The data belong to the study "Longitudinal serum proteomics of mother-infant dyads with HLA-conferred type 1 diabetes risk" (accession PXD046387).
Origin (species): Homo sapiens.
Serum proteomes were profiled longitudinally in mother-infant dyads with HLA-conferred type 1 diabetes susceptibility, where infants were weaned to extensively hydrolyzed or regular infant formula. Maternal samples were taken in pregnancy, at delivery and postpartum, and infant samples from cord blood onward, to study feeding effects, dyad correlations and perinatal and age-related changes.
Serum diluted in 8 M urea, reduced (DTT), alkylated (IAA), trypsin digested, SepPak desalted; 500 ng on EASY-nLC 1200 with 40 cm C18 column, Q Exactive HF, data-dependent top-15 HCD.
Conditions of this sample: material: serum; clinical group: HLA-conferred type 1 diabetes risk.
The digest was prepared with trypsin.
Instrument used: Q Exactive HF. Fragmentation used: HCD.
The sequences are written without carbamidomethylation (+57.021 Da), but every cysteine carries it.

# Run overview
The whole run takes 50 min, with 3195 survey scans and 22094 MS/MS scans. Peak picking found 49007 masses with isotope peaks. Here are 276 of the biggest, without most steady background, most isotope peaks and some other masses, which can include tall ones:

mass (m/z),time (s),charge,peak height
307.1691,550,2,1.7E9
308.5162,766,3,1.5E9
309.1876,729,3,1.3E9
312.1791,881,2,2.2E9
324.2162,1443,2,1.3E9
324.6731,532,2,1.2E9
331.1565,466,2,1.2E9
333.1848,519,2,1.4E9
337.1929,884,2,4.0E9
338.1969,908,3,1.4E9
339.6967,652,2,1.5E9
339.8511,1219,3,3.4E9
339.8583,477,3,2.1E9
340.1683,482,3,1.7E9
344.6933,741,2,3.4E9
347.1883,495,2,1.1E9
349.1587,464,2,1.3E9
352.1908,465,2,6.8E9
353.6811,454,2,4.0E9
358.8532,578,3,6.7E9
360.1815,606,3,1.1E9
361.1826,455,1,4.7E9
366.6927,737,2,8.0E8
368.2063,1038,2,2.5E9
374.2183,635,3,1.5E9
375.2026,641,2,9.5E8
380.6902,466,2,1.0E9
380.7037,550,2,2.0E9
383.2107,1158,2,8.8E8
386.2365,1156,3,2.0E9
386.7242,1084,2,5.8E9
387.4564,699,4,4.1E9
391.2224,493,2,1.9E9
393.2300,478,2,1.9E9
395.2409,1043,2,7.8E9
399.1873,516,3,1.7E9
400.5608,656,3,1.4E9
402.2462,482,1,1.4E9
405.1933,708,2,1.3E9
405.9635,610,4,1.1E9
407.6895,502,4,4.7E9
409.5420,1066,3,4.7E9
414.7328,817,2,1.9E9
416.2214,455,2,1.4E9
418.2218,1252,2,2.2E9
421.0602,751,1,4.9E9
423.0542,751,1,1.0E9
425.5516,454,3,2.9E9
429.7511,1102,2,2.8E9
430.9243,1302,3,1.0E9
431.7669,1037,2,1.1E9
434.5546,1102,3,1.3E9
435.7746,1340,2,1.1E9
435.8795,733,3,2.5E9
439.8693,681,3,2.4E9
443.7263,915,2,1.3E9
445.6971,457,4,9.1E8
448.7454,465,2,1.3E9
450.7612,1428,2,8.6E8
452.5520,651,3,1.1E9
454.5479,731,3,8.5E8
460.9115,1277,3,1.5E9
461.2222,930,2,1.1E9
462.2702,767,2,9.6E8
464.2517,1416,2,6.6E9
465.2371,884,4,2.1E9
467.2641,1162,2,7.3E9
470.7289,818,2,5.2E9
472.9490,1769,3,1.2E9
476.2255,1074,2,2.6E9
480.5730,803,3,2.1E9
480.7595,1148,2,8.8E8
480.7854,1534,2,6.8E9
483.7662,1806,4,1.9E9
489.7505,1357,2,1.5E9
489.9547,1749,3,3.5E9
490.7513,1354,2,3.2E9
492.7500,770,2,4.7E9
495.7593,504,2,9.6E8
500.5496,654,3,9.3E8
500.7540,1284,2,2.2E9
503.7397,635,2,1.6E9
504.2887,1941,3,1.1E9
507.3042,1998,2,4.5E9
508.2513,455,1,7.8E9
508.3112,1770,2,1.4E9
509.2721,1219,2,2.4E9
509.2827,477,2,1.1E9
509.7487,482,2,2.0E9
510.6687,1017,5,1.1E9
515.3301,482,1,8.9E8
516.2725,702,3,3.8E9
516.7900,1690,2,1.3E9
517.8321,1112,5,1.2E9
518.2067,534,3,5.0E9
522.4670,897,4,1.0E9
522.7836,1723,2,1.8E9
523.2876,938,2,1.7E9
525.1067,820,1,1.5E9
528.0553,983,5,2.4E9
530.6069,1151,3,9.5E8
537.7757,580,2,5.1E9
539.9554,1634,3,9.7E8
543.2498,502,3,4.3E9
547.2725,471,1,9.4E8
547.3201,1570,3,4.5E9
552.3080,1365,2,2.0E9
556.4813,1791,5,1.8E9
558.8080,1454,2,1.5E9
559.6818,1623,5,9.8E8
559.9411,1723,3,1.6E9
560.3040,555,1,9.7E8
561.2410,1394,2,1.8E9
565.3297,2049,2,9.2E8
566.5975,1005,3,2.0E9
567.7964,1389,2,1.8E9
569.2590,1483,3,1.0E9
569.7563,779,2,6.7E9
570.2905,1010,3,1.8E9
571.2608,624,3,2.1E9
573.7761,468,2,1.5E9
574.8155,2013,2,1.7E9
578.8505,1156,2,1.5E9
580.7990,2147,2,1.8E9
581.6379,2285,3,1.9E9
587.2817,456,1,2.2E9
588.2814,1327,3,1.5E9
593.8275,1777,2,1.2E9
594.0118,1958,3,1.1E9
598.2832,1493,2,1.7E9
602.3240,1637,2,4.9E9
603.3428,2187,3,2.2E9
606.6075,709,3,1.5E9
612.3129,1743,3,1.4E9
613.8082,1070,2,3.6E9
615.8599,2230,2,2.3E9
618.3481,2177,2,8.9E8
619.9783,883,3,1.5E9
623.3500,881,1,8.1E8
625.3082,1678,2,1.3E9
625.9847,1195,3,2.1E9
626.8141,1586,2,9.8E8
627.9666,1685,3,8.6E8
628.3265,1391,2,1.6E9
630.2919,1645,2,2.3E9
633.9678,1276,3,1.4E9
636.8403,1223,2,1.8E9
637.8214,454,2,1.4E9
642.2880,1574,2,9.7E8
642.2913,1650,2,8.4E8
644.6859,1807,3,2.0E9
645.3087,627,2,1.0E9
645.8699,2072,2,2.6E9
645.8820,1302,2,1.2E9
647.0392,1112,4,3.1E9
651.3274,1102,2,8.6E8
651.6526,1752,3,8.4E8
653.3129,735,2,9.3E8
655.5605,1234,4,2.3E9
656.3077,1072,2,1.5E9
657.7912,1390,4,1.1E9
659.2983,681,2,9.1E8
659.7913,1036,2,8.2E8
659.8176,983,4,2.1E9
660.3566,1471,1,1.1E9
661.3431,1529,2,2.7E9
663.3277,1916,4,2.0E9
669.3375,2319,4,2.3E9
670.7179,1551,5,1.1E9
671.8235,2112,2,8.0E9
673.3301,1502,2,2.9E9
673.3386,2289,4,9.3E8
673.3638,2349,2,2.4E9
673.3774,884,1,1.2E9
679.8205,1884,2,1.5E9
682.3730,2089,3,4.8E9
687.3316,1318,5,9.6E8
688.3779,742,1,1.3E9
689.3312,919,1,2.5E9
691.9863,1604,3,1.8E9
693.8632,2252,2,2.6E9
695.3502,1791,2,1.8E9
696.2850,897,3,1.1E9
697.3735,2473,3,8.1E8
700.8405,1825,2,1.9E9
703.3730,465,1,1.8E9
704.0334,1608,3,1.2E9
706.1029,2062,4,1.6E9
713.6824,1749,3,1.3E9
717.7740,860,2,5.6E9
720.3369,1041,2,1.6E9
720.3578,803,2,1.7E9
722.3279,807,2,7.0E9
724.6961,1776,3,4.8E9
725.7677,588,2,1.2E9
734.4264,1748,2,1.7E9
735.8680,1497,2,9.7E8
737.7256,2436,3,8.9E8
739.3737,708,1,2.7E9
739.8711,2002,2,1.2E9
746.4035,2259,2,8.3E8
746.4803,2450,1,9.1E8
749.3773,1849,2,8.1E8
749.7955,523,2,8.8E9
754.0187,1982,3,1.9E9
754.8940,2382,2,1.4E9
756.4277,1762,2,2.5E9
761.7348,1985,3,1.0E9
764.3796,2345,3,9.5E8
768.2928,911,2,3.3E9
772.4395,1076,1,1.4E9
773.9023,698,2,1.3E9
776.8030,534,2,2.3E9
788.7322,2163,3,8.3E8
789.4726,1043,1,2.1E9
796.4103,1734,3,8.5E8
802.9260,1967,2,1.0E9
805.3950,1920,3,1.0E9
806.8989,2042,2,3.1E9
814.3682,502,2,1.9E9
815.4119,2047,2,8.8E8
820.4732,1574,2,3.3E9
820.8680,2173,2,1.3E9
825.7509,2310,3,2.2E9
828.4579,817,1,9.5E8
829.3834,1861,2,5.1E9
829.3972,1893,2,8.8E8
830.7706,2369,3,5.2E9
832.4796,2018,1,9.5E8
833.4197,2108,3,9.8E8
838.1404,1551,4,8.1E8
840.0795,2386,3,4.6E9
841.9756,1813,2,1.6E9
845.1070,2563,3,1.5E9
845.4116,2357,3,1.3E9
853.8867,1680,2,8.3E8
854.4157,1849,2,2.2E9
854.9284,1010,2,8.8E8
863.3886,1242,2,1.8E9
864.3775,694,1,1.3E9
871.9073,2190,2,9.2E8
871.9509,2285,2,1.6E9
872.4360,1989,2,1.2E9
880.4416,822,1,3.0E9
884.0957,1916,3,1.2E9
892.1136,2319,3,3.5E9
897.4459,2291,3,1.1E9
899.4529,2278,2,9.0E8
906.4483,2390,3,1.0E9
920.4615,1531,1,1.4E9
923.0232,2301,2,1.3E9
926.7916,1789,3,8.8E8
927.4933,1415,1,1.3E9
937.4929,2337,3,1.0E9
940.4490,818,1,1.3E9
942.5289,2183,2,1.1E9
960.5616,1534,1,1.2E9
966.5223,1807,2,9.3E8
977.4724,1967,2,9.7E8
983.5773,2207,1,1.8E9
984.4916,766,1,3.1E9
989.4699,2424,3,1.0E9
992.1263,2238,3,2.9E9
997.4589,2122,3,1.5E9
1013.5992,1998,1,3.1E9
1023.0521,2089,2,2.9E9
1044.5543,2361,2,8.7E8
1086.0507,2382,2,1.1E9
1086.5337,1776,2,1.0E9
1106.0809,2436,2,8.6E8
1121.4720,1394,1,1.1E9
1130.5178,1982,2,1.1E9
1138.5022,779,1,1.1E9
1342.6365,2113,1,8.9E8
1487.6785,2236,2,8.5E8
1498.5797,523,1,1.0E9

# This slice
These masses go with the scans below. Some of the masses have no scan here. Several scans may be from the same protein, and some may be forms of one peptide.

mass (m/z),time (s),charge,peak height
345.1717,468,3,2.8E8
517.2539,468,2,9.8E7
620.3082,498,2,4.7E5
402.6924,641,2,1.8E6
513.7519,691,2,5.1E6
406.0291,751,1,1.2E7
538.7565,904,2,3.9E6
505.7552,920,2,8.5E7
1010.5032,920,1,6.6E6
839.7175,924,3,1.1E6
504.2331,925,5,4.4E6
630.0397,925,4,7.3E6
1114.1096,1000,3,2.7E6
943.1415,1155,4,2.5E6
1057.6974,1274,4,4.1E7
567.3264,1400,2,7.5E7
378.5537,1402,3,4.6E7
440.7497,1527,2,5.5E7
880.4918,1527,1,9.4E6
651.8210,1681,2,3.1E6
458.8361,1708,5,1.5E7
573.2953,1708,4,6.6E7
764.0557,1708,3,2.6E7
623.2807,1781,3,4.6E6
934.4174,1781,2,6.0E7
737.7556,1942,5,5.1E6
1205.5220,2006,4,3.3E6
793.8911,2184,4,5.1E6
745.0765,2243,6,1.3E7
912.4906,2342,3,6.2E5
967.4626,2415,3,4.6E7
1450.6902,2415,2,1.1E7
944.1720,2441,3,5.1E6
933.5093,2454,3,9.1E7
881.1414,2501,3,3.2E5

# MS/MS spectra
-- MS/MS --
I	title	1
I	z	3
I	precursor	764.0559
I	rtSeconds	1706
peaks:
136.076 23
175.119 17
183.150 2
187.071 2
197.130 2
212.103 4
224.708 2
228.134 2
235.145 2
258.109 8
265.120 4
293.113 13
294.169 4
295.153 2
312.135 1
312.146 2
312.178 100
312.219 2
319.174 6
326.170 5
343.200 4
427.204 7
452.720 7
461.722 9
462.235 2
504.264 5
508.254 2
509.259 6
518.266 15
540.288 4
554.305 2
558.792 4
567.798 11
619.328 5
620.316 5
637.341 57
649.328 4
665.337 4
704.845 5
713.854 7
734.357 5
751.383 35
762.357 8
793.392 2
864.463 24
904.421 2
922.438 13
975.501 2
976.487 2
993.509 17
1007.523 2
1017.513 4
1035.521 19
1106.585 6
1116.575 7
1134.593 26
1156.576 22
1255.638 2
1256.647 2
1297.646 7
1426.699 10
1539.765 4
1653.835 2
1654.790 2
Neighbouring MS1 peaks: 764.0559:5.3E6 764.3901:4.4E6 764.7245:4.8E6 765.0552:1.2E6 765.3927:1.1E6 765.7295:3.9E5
Proposed peptide: EGAIHREELVYELNPLDHR, 99%
Interpreted peaks:
136.076 imm Y
175.119 y1
187.071 b2
212.103 NP internal
228.134 LN internal
258.109 b3
265.120 YE-CO internal
293.113 YE internal
294.169 y2-H2O
295.153 y2-NH3
312.178 y2
319.174 y5++
326.170 PLD internal
427.204 y3
452.720 b8-H2O++
461.722 b8++
508.254 b5
509.259 b9-H2O++
518.266 b9++
540.288 y4
558.792 b10-H2O++
567.798 b10++
619.328 y5-H2O
620.316 y5-NH3
637.341 y5
649.328 b11++
704.845 b12-H2O++
713.854 b12++
734.357 y6-NH3
751.383 y6
793.392 b7
864.463 y7
904.421 b8-H2O
922.438 b8
975.501 y8-H2O
976.487 y8-NH3
993.509 y8
1007.523 a9
1017.513 b9-H2O
1035.521 b9
1116.575 b10-H2O
1134.593 b10
1156.576 y9
1255.638 y10
1256.647 y10 iso1
1297.646 b11
1426.699 b12
1539.765 b13
1653.835 b14

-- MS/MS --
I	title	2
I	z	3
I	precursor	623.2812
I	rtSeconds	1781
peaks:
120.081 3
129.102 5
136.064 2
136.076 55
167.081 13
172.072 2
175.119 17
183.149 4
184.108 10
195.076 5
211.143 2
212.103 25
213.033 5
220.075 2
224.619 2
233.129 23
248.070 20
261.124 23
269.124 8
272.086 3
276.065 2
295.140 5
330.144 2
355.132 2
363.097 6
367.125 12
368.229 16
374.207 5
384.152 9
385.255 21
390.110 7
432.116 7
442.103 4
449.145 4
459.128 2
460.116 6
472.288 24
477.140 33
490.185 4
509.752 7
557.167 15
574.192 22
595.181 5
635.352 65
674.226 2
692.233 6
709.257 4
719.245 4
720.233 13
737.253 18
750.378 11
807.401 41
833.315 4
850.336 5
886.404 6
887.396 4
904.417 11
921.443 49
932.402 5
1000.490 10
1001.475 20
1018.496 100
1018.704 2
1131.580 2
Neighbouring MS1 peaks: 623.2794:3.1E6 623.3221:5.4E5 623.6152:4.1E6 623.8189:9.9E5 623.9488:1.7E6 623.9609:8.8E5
Proposed peptide: SCDNPYIPNGDYSPLR, 99%
Interpreted peaks:
136.076 imm Y
172.072 NG internal
175.119 y1
183.149 IP-CO internal
184.108 NP-CO internal
211.143 IP internal
212.103 NP internal
220.075 a2
233.129 PY-CO internal
248.070 b2
261.124 PY internal
269.124 PNG internal
276.065 CD internal
363.097 b3
368.229 y3-NH3
374.207 PYI internal
384.152 PNGD internal
385.255 y3
390.110 CDN internal
449.145 a4
459.128 b4-H2O
460.116 b4-NH3
472.288 y4
477.140 b4
509.752 y9++
557.167 b5-NH3
574.192 b5
635.352 y5
709.257 a6
719.245 b6-H2O
720.233 b6-NH3
737.253 b6
750.378 y6
807.401 y7
833.315 b7-NH3
850.336 b7
904.417 y8-NH3
921.443 y8
1000.490 y9-H2O
1001.475 y9-NH3
1018.496 y9
1131.580 y10

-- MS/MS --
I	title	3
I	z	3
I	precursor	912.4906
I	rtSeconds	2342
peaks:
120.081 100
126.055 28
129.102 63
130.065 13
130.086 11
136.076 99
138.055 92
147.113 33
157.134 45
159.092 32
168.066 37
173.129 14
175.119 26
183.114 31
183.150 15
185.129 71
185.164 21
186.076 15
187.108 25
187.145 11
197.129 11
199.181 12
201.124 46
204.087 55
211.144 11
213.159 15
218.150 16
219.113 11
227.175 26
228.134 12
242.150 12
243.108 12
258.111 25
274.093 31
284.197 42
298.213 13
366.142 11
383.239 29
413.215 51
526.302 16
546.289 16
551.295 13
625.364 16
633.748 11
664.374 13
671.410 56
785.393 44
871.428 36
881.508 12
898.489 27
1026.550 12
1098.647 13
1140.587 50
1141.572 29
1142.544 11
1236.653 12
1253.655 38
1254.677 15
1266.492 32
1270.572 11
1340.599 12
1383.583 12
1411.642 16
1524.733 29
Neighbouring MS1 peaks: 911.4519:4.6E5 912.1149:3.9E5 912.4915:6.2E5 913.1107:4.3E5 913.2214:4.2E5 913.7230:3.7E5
Proposed peptide: unknown

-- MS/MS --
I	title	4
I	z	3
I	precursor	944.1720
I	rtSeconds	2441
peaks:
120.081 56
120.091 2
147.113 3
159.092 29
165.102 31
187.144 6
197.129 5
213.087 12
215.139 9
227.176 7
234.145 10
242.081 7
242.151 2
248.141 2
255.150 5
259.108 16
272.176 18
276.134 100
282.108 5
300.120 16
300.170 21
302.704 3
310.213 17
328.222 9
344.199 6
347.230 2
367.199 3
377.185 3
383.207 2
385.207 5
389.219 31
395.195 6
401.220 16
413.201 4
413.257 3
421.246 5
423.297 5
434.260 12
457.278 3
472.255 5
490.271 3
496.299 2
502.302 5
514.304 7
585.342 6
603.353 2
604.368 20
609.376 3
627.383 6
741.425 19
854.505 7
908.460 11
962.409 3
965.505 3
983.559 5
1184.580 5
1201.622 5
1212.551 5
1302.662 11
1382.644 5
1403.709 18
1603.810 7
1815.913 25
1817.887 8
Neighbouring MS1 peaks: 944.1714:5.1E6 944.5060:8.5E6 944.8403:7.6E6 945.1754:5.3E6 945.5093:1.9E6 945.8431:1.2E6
Proposed peptide: FQILTLWLPDSLTTW(diox)EIHGLSLSK, 90%
Interpreted peaks:
120.081 imm F
147.113 y1
159.092 imm W
187.144 LT-CO internal
197.129 LT-H2O internal
213.087 PD internal
215.139 LT internal
227.176 IL internal
234.145 y2
242.151 QI internal
248.141 a2
259.108 b2-NH3
272.176 LW-CO internal
276.134 b2
282.108 PDS-H2O internal
300.120 PDS internal
300.170 LW internal
310.213 ILT-H2O internal
328.222 ILT internal
347.230 y3
383.207 TLW-H2O internal
389.219 b3
401.220 TLW internal
413.201 LPDS internal
413.257 LWL internal
434.260 y4
502.302 b4
514.304 LTLW internal
585.342 b5-H2O
603.353 b5
604.368 y6
741.425 y7
854.505 y8
908.460 y16++
983.559 y9
1184.580 y10-NH3
1201.622 y10
1302.662 y11
1403.709 y12
1815.913 y16

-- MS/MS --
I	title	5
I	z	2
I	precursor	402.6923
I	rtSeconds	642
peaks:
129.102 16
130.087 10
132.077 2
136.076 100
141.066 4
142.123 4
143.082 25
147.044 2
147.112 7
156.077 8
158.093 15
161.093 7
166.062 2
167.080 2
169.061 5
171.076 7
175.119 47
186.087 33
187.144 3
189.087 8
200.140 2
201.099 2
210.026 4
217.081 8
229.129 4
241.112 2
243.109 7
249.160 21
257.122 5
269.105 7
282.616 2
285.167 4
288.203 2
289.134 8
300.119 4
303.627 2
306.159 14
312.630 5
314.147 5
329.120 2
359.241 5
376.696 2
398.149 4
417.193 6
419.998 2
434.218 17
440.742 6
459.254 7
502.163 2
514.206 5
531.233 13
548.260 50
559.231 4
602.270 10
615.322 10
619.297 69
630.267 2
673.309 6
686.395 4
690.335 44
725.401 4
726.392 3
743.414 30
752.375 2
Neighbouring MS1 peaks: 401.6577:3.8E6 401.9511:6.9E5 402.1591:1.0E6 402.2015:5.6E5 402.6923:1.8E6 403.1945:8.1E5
Proposed peptide: (carb)-AAANQMR, 90%
Interpreted peaks:
143.082 AA internal
158.093 a2
175.119 y1
186.087 b2
229.129 a3
243.109 NQ internal
257.122 b3
289.134 y2-NH3
306.159 y2
314.147 ANQ internal
417.193 y3-NH3
434.218 y3
531.233 y4-NH3
548.260 y4
602.270 y5-NH3
619.297 y5
630.267 b6
673.309 y6-NH3
690.335 y6

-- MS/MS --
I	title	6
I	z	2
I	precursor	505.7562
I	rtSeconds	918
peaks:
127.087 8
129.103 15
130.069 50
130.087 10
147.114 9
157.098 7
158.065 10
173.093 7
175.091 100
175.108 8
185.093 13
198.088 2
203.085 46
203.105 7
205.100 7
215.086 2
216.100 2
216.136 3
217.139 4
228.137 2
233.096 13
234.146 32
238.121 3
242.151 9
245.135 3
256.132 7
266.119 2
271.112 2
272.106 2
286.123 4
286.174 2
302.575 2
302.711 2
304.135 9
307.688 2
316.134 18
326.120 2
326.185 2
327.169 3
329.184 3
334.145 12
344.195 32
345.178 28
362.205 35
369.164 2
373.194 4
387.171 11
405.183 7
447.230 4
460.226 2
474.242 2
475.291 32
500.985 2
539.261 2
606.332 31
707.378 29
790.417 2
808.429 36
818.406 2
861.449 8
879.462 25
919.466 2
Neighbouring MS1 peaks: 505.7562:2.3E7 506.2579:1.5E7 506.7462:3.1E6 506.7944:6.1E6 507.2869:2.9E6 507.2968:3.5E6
Proposed peptide: MATTMIQSK, 99%
Interpreted peaks:
129.103 y1-H2O
130.087 y1-NH3
147.114 y1
173.093 AT internal
175.091 a2
175.108 TT-CO internal
185.093 TT-H2O internal
198.088 QS-H2O internal
203.085 b2
203.105 TT internal
205.100 TM-CO internal
215.086 TM-H2O internal
216.100 QS internal
216.136 y2-H2O
217.139 MI-CO internal
233.096 TM internal
234.146 y2
242.151 IQ internal
245.135 MI internal
286.123 b3-H2O
304.135 b3
316.134 TTM-H2O internal
329.184 IQS internal
334.145 TTM internal
344.195 y3-H2O
345.178 y3-NH3
362.205 y3
373.194 MIQ internal
387.171 b4-H2O
405.183 b4
447.230 TTMI internal
460.226 MIQS internal
474.242 TMIQ internal
475.291 y4
606.332 y5
707.378 y6
790.417 y7-H2O
808.429 y7
861.449 y8-H2O
879.462 y8

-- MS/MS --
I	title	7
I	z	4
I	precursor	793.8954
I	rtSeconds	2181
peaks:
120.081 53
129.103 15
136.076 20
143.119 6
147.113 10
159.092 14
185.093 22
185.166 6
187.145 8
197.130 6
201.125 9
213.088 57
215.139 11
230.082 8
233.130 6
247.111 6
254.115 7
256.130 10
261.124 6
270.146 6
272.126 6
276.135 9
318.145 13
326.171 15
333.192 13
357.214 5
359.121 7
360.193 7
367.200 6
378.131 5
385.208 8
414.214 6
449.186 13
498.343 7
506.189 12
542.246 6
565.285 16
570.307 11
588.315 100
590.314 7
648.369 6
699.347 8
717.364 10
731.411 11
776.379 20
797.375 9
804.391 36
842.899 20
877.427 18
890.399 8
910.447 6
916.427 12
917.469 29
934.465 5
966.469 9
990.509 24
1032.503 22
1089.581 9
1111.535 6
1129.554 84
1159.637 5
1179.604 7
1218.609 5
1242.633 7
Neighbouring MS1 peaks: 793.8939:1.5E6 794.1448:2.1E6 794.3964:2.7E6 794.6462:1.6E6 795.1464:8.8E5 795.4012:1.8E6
Proposed peptide: KKEVYM(ox)PSSIFQDDFVIPDISEPGTWK, 99%
Interpreted peaks:
120.081 imm F
129.103 b2++
136.076 imm Y
147.113 y1
159.092 imm W
185.093 PS internal
201.125 SI internal
213.088 PD internal
254.115 PSS-H2O internal
256.130 PGT internal
272.126 PSS internal
276.135 FQ internal
326.171 IPD internal
333.192 y2
357.214 KEV internal
359.121 QDD internal
378.131 DDF internal
385.208 PSSI internal
506.189 FQDD internal
542.246 PDISE internal
565.285 y10++
570.307 y5-H2O
588.315 y5
590.314 b10++
648.369 b5
699.347 y6-H2O
717.364 y6
731.411 b6-CH4SO
776.379 b13-H2O++
804.391 y7
842.899 b14++
916.427 b15++
917.469 y8
1032.503 y9
1111.535 y10-H2O
1129.554 y10
1179.604 b10
1242.633 y11

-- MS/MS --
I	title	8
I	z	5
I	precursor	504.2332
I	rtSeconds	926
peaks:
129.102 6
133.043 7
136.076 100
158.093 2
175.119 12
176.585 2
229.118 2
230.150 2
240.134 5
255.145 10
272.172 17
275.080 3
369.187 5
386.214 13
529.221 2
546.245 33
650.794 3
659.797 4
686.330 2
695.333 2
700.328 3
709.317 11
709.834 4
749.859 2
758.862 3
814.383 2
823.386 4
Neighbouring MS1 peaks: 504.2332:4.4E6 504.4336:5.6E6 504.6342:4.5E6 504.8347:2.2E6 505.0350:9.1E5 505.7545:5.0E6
Proposed peptide: EKTKEEYGHSEVVEYYCNPR, 90%
Interpreted peaks:
133.043 imm C(cam)
136.076 imm Y
158.093 y1-NH3
175.119 y1
229.118 EV internal
230.150 a2
240.134 b2-H2O
255.145 y2-NH3
272.172 y2
275.080 CN internal
369.187 y3-NH3
386.214 y3
529.221 y4-NH3
546.245 y4
650.794 b11-H2O++
659.797 b11++
700.328 b12-H2O++
709.317 y5
749.859 b13-H2O++
758.862 b13++
814.383 b14-H2O++
823.386 b14++

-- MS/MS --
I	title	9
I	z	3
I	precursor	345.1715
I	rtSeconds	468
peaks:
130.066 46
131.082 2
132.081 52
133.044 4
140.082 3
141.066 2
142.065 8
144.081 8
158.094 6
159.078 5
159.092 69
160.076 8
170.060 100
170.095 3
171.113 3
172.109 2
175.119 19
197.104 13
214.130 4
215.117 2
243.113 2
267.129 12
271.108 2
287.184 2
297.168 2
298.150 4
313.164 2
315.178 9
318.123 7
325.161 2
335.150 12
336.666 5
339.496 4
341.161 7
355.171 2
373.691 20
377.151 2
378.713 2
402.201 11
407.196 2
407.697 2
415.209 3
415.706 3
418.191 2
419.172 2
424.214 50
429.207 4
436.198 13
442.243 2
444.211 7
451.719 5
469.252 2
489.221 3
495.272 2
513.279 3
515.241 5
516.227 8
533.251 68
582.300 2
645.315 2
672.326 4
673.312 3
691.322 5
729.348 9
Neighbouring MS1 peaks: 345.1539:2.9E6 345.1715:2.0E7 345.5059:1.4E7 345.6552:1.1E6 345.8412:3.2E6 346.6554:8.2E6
Proposed peptide: WTGRPTCR, 99%
Interpreted peaks:
131.082 TG-CO internal
133.044 imm C(cam)
141.066 TG-H2O internal
158.094 y1-NH3
159.078 TG internal
159.092 imm W
175.119 y1
214.130 GR internal
267.129 y4++
297.168 TGR-H2O internal
315.178 TGR internal
318.123 y2-NH3
335.150 y2
336.666 y5-NH3++
339.496 prec-NH3+++
373.691 y6++
415.209 y7-H2O++
415.706 y7-NH3++
418.191 y3-H2O
419.172 y3-NH3
424.214 y7++
436.198 y3
515.241 y4-H2O
516.227 y4-NH3
533.251 y4
672.326 y5-NH3
729.348 y6-NH3

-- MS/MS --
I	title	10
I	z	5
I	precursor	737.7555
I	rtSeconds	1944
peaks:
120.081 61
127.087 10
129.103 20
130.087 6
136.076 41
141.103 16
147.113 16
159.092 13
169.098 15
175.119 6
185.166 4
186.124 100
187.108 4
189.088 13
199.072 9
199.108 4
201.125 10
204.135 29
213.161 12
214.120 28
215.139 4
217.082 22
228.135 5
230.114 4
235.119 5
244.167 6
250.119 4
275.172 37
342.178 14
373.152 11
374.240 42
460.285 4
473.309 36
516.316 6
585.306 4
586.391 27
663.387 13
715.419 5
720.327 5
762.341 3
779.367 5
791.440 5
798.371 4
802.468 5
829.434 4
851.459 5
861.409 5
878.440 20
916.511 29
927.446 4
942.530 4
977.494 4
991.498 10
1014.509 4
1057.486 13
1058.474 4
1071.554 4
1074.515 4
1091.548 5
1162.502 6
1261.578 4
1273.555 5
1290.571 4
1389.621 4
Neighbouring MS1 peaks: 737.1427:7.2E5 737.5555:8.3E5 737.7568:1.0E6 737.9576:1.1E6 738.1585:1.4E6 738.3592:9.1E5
Proposed peptide: NVQFNYPHTSVTDVTQNNFHN(deam)YFGGSEIVVAGK, 25% / NVQFNYPHTSVTDVTQNN(deam)FHNYFGGSEIVVAGK, 20% / NVQFNYPHTSVTDVTQN(deam)NFHNYFGGSEIVVAGK, 20% / NVQFNYPHTSVTDVTQNNFHNYFGGSEIVVAGK isolated at M+1, 20%
Interpreted peaks (best match):
120.081 imm F
129.103 y1-H2O
130.087 y1-NH3
136.076 imm Y
147.113 y1
185.166 IV-CO internal
186.124 a2
187.108 y2-NH3
189.088 TS internal
199.072 TD-H2O internal
201.125 VT internal
204.135 y2
213.161 IV internal
214.120 b2
217.082 TD internal
228.135 VQ internal
230.114 TQ internal
235.119 PH internal
275.172 y3
342.178 b3
374.240 y4
473.309 y5
586.391 y6
802.468 y8
916.511 y10
927.446 y17++

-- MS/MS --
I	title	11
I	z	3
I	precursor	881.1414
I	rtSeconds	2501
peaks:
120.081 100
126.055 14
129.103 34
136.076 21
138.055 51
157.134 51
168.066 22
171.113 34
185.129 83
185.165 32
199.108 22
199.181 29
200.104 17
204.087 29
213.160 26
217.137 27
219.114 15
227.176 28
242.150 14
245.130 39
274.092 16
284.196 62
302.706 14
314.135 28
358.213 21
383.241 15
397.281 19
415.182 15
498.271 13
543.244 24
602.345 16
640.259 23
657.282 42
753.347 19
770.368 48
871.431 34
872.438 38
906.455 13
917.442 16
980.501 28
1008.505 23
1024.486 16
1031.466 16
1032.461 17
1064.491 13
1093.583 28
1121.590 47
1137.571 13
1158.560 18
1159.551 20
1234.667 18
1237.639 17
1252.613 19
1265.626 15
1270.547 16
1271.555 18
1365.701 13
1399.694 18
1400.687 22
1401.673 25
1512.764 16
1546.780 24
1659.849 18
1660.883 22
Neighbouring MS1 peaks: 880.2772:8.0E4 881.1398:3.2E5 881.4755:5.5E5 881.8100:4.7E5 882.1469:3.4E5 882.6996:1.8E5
Proposed peptide: LHLETDSLALVALGALDTALYAAGSK(fo), 40%
Interpreted peaks:
136.076 imm Y
980.501 b9
1024.486 y10
1093.583 b10
1137.571 y11
1265.626 y13

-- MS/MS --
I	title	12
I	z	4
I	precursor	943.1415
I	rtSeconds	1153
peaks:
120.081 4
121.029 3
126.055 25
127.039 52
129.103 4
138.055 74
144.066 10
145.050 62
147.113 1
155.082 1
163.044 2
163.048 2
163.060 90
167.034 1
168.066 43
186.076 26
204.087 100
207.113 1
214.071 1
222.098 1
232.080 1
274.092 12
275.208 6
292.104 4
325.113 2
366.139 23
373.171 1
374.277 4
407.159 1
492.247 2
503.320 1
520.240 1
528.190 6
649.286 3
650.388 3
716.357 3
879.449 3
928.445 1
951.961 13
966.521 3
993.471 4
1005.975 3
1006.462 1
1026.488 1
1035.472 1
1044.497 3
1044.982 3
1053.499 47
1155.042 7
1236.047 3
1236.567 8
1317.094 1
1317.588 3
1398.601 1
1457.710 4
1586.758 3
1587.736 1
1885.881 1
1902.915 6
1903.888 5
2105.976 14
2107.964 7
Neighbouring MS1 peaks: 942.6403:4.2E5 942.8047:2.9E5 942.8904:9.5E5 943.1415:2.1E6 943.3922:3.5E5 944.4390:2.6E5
Proposed peptide: FSDGLESNSSTQFEVKK with an N-glycan of about 1865 Da, composition not settled, taking the precursor as the M+2 isotope peak, 90%
Interpreted peaks:
120.081 imm F
129.103 y1-H2O
138.055 HexNAc fragment oxonium
144.066 HexNAc fragment oxonium
147.113 y1
168.066 HexNAc-2H2O oxonium
186.076 HexNAc-H2O oxonium
204.087 HexNAc oxonium
207.113 a2
275.208 y2
366.139 HexHexNAc oxonium
373.171 SDGL internal
374.277 y3
407.159 b4
492.247 a5
503.320 y4
520.240 b5
528.190 Hex2HexNAc oxonium
649.286 b6
650.388 y5
951.961 Y0++
966.521 y8
1053.499 Y1++
1155.042 Y2++
1317.094 Y4++
1317.588 Y4++ iso1
1902.915 Y0
2105.976 Y1

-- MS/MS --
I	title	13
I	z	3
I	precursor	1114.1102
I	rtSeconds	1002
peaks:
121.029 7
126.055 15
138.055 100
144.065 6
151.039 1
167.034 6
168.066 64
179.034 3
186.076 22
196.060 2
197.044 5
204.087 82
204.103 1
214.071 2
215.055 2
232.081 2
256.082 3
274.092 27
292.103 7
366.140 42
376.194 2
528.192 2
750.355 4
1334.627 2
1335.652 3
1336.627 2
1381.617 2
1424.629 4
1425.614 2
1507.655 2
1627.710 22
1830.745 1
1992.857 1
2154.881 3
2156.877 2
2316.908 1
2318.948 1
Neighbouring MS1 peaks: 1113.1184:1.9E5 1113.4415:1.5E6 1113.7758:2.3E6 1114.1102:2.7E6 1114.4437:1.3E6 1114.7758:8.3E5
Proposed peptide: unidentified

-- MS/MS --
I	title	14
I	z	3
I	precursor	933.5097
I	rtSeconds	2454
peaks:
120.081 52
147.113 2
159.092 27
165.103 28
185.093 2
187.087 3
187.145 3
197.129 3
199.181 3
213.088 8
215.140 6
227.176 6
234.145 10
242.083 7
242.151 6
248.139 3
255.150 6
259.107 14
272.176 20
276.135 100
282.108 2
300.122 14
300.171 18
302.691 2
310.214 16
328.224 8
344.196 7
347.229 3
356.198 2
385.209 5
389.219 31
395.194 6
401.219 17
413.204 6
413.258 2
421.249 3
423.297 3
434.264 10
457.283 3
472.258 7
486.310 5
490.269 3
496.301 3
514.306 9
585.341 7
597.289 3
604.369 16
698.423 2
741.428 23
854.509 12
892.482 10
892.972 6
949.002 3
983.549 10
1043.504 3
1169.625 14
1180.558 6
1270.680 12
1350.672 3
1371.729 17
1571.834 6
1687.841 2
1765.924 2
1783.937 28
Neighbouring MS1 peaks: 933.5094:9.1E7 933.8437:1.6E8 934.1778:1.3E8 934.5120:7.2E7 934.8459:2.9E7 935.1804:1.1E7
Against scan 4, this peptide measures about 31.99 Da lighter. Shared peaks include that scan's y1, y2, y3, y4, y6, y7, y8 and y9. Moved by the same mass: that scan's y10 to 1169.625, y11 to 1270.680, y12 to 1371.729, y16 to 1783.937.
Proposed peptide: FQILTLWLPDSLTTWEIHGLSLSK, 98%
Interpreted peaks:
120.081 imm F
147.113 y1
159.092 imm W
185.093 PD-CO internal
187.145 LT-CO internal
197.129 LT-H2O internal
199.181 IL-CO internal
213.088 PD internal
215.140 LT internal
227.176 IL internal
234.145 y2
242.151 QI internal
248.139 a2
259.107 b2-NH3
272.176 LW-CO internal
276.135 b2
282.108 PDS-H2O internal
300.122 PDS internal
300.171 LW internal
302.691 y6++
310.214 ILT-H2O internal
328.224 ILT internal
347.229 y3
389.219 b3
401.219 TLW internal
413.204 LPDS internal
413.258 LWL internal
434.264 y4
514.306 LTLW internal
585.341 b5-H2O
604.369 y6
698.423 b6-H2O
741.428 y7
854.509 y8
949.002 y17++
983.549 y9
1169.625 y10
1270.680 y11
1371.729 y12
1571.834 y14
1765.924 y16-H2O
1783.937 y16

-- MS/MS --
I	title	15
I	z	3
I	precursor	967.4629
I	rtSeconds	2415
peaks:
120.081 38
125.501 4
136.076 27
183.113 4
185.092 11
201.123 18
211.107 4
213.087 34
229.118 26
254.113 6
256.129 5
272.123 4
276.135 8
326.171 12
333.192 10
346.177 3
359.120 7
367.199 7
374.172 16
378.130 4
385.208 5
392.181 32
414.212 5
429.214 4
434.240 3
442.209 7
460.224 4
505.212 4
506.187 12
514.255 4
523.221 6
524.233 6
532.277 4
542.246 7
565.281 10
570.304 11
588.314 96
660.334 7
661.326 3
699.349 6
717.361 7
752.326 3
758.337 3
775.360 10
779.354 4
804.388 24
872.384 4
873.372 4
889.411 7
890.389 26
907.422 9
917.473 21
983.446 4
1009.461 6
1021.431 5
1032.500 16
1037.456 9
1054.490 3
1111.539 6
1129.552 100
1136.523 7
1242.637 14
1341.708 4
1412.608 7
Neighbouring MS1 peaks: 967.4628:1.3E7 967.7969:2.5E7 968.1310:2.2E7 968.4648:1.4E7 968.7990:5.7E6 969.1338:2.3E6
Against scan 7, the neutral mass is about 272.19 Da lighter. Shared peaks include that scan's y5, y6, y7, y8, y9, y10, y10++ and y11. Moved by the same mass: scan 7's b10 to 907.422 (b8 here).
Proposed peptide: EVYMPSSIFQDDFVIPDISEPGTWK, 99%
Interpreted peaks:
120.081 imm F
136.076 imm Y
185.092 PS internal
201.123 a2
211.107 b2-H2O
213.087 PD internal
229.118 b2
254.113 PSS-H2O internal
256.129 PGT internal
272.123 PSS internal
276.135 FQ internal
326.171 IPD internal
333.192 y2
359.120 QDD internal
374.172 b3-H2O
378.130 DDF internal
385.208 PSSI internal
392.181 b3
434.240 y3
442.209 PGTW internal
505.212 b4-H2O
506.187 FQDD internal
523.221 b4
532.277 PSSIF internal
542.246 PDISE internal
565.281 y10++
570.304 y5-H2O
588.314 y5
660.334 PSSIFQ internal
699.349 y6-H2O
717.361 y6
804.388 y7
889.411 b8-H2O
907.422 b8
917.473 y8
1032.500 y9
1054.490 b9
1111.539 y10-H2O
1129.552 y10
1242.637 y11
1341.708 y12
1412.608 b12

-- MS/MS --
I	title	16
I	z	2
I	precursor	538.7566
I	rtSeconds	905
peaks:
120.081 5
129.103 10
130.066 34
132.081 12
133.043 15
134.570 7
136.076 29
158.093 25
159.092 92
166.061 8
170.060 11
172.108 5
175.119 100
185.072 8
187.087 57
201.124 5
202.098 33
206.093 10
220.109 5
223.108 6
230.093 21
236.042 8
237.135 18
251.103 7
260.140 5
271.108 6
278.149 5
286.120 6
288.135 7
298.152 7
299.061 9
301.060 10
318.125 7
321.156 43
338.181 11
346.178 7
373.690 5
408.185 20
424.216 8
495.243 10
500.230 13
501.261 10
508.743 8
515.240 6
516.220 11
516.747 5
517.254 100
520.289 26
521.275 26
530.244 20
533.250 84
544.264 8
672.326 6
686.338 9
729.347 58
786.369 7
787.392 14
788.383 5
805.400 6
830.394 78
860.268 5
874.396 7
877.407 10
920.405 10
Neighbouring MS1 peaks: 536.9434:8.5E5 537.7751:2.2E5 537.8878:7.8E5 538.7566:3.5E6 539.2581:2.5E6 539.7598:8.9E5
Relative to scan 9, this peptide measures about 43.01 Da heavier. The peaks in common include that scan's y1, y4, y6++ and y7++.
Proposed peptide: (carb)-WTGRPTCR, 90%
Interpreted peaks:
133.043 imm C(cam)
158.093 y1-NH3
159.092 imm W
175.119 y1
202.098 a1
230.093 b1
318.125 y2-NH3
373.690 y6++
424.216 y7++
515.240 y4-H2O
516.220 y4-NH3
530.244 prec-NH3++
533.250 y4
544.264 b4
672.326 y5-NH3
729.347 y6-NH3
830.394 y7-NH3

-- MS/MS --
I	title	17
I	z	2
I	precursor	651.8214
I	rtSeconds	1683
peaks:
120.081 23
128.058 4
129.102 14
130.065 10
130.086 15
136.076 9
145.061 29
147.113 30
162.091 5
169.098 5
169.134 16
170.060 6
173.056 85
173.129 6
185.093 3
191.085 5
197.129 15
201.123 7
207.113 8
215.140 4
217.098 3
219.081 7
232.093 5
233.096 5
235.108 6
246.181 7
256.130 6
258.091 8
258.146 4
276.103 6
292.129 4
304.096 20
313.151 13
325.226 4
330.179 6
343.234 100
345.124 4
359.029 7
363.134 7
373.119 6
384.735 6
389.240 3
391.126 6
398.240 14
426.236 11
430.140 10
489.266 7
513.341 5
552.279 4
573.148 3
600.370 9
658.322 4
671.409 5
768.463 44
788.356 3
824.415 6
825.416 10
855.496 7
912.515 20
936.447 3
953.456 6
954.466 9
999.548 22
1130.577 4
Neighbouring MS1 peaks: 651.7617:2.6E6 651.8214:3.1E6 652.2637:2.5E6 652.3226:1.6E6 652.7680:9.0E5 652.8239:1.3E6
Proposed peptide: (carb)-EMSGSPASGIPVK, 90%
Interpreted peaks:
129.102 y1-H2O
130.086 y1-NH3
145.061 a1
147.113 y1
169.098 PA internal
169.134 PV-CO internal
173.056 b1
185.093 SP internal
191.085 MS-CO internal
197.129 PV internal
219.081 MS internal
232.093 SGS internal
246.181 y2
256.130 SPA internal
258.146 SGI internal
276.103 a2
304.096 b2
313.151 GSPA internal
325.226 y3-H2O
343.234 y3
363.134 a3
373.119 b3-H2O
384.735 y8++
391.126 b3
426.236 PASGI internal
430.140 b4-H2O
513.341 y5
600.370 y6
671.409 y7
768.463 y8
855.496 y9
912.515 y10
999.548 y11
1130.577 y12

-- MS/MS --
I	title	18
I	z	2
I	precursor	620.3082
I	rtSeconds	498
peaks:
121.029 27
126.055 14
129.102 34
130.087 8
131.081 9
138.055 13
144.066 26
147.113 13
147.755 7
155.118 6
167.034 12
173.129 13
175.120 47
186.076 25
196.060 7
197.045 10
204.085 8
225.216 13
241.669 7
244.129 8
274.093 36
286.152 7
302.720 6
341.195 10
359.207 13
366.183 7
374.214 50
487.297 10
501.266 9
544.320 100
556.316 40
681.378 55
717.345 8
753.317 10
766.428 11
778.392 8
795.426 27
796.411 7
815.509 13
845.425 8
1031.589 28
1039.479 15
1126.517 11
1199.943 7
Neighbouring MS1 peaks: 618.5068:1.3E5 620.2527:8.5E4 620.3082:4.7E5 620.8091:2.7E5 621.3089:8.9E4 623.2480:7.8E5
Proposed peptide: LSN(deam)ENHGIAQR, 75% / LSNEN(deam)HGIAQR, 20%
Interpreted peaks (best match):
173.129 a2
175.120 y1
286.152 y2-NH3
341.195 y6++
374.214 y3
487.297 y4
544.320 y5
681.378 y6
753.317 b7
778.392 y7-NH3
795.426 y7
1039.479 y9
1126.517 y10

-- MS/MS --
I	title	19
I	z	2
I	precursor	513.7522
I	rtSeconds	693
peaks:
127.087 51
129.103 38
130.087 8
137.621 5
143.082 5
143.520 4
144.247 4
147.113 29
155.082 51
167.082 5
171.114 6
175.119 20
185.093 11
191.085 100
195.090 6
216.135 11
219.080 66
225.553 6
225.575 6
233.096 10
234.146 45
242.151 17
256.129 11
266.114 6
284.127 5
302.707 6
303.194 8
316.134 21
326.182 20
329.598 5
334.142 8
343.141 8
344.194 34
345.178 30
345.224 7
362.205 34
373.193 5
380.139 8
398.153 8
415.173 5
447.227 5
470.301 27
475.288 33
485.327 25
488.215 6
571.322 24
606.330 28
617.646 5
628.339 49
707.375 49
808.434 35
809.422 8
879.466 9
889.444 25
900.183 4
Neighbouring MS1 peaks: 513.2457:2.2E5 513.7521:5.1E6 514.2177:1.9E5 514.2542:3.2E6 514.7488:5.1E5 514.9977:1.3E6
Relative to scan 6, the neutral mass is about 15.99 Da heavier. Shared peaks include scan 6's y1, y2, y3, y4, y5, y6 and y8. Shifted by that mass: scan 6's b2 to 219.080.
Proposed peptide: M(ox)ATTMIQSK, 99%
Interpreted peaks:
129.103 y1-H2O
130.087 y1-NH3
147.113 y1
155.082 b2-CH4SO
191.085 a2
216.135 y2-H2O
219.080 b2
233.096 TM internal
234.146 y2
242.151 IQ internal
256.129 b3-CH4SO
316.134 TTM-H2O internal
334.142 TTM internal
344.194 y3-H2O
345.178 y3-NH3
362.205 y3
373.193 MIQ internal
447.227 TTMI internal
475.288 y4
606.330 y5
707.375 y6
879.466 y8

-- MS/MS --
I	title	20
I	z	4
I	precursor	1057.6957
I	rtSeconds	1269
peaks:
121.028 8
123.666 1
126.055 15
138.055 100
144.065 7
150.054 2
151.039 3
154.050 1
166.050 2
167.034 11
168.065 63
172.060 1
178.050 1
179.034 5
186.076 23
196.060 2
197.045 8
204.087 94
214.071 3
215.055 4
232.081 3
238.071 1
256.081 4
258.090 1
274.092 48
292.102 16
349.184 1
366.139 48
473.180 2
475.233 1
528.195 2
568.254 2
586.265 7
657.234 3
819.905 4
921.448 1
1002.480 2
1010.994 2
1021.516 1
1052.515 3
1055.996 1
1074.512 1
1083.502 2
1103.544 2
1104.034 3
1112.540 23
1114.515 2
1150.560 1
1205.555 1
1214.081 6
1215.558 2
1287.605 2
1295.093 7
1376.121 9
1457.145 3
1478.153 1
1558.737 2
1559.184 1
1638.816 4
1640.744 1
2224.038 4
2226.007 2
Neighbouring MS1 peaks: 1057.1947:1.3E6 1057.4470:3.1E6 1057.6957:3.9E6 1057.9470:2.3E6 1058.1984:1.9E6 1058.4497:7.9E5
Proposed peptide: IPCSQPPQIEHGTIN(HexNAc4Hex5NeuAc2)SSR isolated at M+2, 90%
Interpreted peaks:
138.055 HexNAc fragment oxonium
144.065 HexNAc fragment oxonium
168.065 HexNAc-2H2O oxonium
186.076 HexNAc-H2O oxonium
204.087 HexNAc oxonium
258.090 PC internal
274.092 NeuAc-H2O oxonium
292.102 NeuAc oxonium
349.184 y3
366.139 HexHexNAc oxonium
473.180 PCSQ internal
528.195 Hex2HexNAc oxonium
568.254 b5-H2O
586.265 b5
657.234 HexHexNAcNeuAc oxonium
1010.994 Y0++
1021.516 b9
1112.540 Y1++
1150.560 b10
1214.081 Y2++
1376.121 Y4++

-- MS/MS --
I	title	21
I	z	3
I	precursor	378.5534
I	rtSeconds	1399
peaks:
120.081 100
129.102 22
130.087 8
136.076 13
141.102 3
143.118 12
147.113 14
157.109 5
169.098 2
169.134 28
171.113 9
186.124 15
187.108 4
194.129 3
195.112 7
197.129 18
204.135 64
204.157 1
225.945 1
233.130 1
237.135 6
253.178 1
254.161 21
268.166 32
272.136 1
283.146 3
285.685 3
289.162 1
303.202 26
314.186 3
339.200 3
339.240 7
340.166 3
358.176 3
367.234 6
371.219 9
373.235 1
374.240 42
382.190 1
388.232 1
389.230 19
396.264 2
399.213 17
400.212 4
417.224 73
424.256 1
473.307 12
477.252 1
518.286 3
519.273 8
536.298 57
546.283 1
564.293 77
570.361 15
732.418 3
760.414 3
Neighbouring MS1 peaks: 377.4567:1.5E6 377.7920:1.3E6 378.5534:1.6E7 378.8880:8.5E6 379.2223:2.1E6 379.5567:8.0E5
Proposed peptide: RPYFPVAVGK, 99%
Interpreted peaks:
120.081 imm F
129.102 y1-H2O
130.087 y1-NH3
136.076 imm Y
143.118 VA-CO internal
147.113 y1
169.134 PV-CO internal
171.113 VA internal
186.124 y2-H2O
187.108 y2-NH3
197.129 PV internal
204.135 y2
237.135 b2-NH3
254.161 b2
268.166 PVA internal
285.685 y6++
303.202 y3
367.234 PVAV internal
374.240 y4
389.230 a3
399.213 b3-H2O
417.224 b3
424.256 PVAVG internal
473.307 y5
536.298 a4
546.283 b4-H2O
564.293 b4
570.361 y6
732.418 a6
760.414 b6

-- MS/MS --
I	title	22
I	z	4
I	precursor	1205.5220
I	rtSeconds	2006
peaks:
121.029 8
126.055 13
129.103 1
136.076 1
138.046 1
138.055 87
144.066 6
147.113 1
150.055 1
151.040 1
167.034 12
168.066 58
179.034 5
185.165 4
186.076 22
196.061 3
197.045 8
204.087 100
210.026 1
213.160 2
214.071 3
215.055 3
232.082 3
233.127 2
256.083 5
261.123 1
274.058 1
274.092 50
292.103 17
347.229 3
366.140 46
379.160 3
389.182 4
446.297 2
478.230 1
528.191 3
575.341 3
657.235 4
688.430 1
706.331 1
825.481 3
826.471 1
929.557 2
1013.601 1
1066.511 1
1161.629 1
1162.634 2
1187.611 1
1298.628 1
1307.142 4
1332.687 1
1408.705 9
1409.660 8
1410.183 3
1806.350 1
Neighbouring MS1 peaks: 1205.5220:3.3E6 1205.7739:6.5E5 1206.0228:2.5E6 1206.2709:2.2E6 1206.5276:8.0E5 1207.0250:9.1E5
Proposed peptide: unknown

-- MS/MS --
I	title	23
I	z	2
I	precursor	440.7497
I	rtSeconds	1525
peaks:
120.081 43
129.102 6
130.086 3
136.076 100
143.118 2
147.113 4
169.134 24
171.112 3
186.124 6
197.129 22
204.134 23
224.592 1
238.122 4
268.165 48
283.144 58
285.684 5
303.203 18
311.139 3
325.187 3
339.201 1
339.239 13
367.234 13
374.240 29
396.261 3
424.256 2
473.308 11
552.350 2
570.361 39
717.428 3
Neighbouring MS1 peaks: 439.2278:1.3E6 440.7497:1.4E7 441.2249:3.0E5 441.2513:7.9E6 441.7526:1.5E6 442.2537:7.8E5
Compared with scan 21, this peptide measures about 253.15 Da lighter. Shared peaks include scan 21's y1, y2, y3, y4, y5, y6 and y6++. Shifted by that mass: that scan's b4 to 311.139 (b2 here).
Proposed peptide: YFPVAVGK, 99%
Interpreted peaks:
120.081 imm F
129.102 y1-H2O
130.086 y1-NH3
136.076 imm Y
143.118 VA-CO internal
147.113 y1
169.134 PV-CO internal
171.112 VA internal
186.124 y2-H2O
197.129 PV internal
204.134 y2
268.165 PVA internal
283.144 a2
285.684 y6++
303.203 y3
311.139 b2
367.234 PVAV internal
374.240 y4
424.256 PVAVG internal
473.308 y5
570.361 y6
717.428 y7

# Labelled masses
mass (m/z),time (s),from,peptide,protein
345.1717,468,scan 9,WTGRPTCR,CFH
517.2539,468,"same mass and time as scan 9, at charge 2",WTGRPTCR,CFH
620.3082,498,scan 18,LSN(deam)ENHGIAQR (site uncertain),ITIH2
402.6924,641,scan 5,(carb)-AAANQMR,C4B (or a close relative)
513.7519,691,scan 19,M(ox)ATTMIQSK,ITIH2
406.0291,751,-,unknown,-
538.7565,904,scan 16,(carb)-WTGRPTCR,CFH
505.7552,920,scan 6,MATTMIQSK,ITIH2
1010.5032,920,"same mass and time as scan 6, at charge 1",MATTMIQSK,ITIH2
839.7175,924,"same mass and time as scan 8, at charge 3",EKTKEEYGHSEVVEYYCNPR,CFH
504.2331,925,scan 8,EKTKEEYGHSEVVEYYCNPR,CFH
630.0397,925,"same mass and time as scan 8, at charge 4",EKTKEEYGHSEVVEYYCNPR,CFH
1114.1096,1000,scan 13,unknown,-
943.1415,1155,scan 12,"FSDGLESNSSTQFEVKK carrying about 1865 Da of N-glycan of unsettled composition, taking the precursor as the M+2 isotope peak",C4B (or a close relative)
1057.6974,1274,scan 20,IPCSQPPQIEHGTIN(HexNAc4Hex5NeuAc2)SSR isolated at M+2,CFH
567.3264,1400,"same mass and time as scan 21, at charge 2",RPYFPVAVGK,CFH (or a close relative)
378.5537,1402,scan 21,RPYFPVAVGK,CFH (or a close relative)
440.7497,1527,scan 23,YFPVAVGK,CFH (or a close relative)
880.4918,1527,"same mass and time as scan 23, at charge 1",YFPVAVGK,CFH (or a close relative)
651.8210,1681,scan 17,(carb)-EMSGSPASGIPVK,C4B (or a close relative)
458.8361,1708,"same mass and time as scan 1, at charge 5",EGAIHREELVYELNPLDHR,C4B (or a close relative)
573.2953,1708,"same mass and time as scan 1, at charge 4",EGAIHREELVYELNPLDHR,C4B (or a close relative)
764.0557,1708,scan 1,EGAIHREELVYELNPLDHR,C4B (or a close relative)
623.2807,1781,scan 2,SCDNPYIPNGDYSPLR,CFH
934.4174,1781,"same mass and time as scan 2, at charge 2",SCDNPYIPNGDYSPLR,CFH
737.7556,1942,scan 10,NVQFNYPHTSVTDVTQNNFHN(deam)YFGGSEIVVAGK (modification uncertain),ITIH2
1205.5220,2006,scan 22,unknown,-
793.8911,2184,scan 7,KKEVYM(ox)PSSIFQDDFVIPDISEPGTWK,C4B (or a close relative)
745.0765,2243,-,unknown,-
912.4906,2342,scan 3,unknown,-
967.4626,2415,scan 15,EVYMPSSIFQDDFVIPDISEPGTWK,C4B (or a close relative)
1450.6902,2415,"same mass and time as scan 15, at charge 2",EVYMPSSIFQDDFVIPDISEPGTWK,C4B (or a close relative)
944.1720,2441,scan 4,FQILTLWLPDSLTTW(diox)EIHGLSLSK,C4B (or a close relative)
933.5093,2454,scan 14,FQILTLWLPDSLTTWEIHGLSLSK,C4B (or a close relative)
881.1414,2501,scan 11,LHLETDSLALVALGALDTALYAAGSK(fo) (only a guess),"C4B (or a close relative), if the peptide is right"

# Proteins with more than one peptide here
- Scans 1, 4, 5, 7, 12, 14, 15 and 17: 7 peptides of Complement C4-B (C4B, P0C0L5). These scans cover residues 188-214, 219-235, 392-404, 792-815, 936-954 and 1659-1665 of its 1744 residues. Each could also come from a close relative. Scan 11 may belong here too.
- Scans 2, 8, 9, 16, 20, 21 and 23: 6 peptides of Complement factor H (CFH, P08603). These scans cover residues 266-281, 342-351, 643-662, 868-885 and 1037-1044 of its 1231 residues. 2 of the peptides could also come from a close relative.
- Scans 6, 10, 18 and 19: 3 peptides of Inter-alpha-trypsin inhibitor heavy chain H2 (ITIH2, P19823). These scans cover residues 85-93, 465-475 and 500-532 of its 946 residues.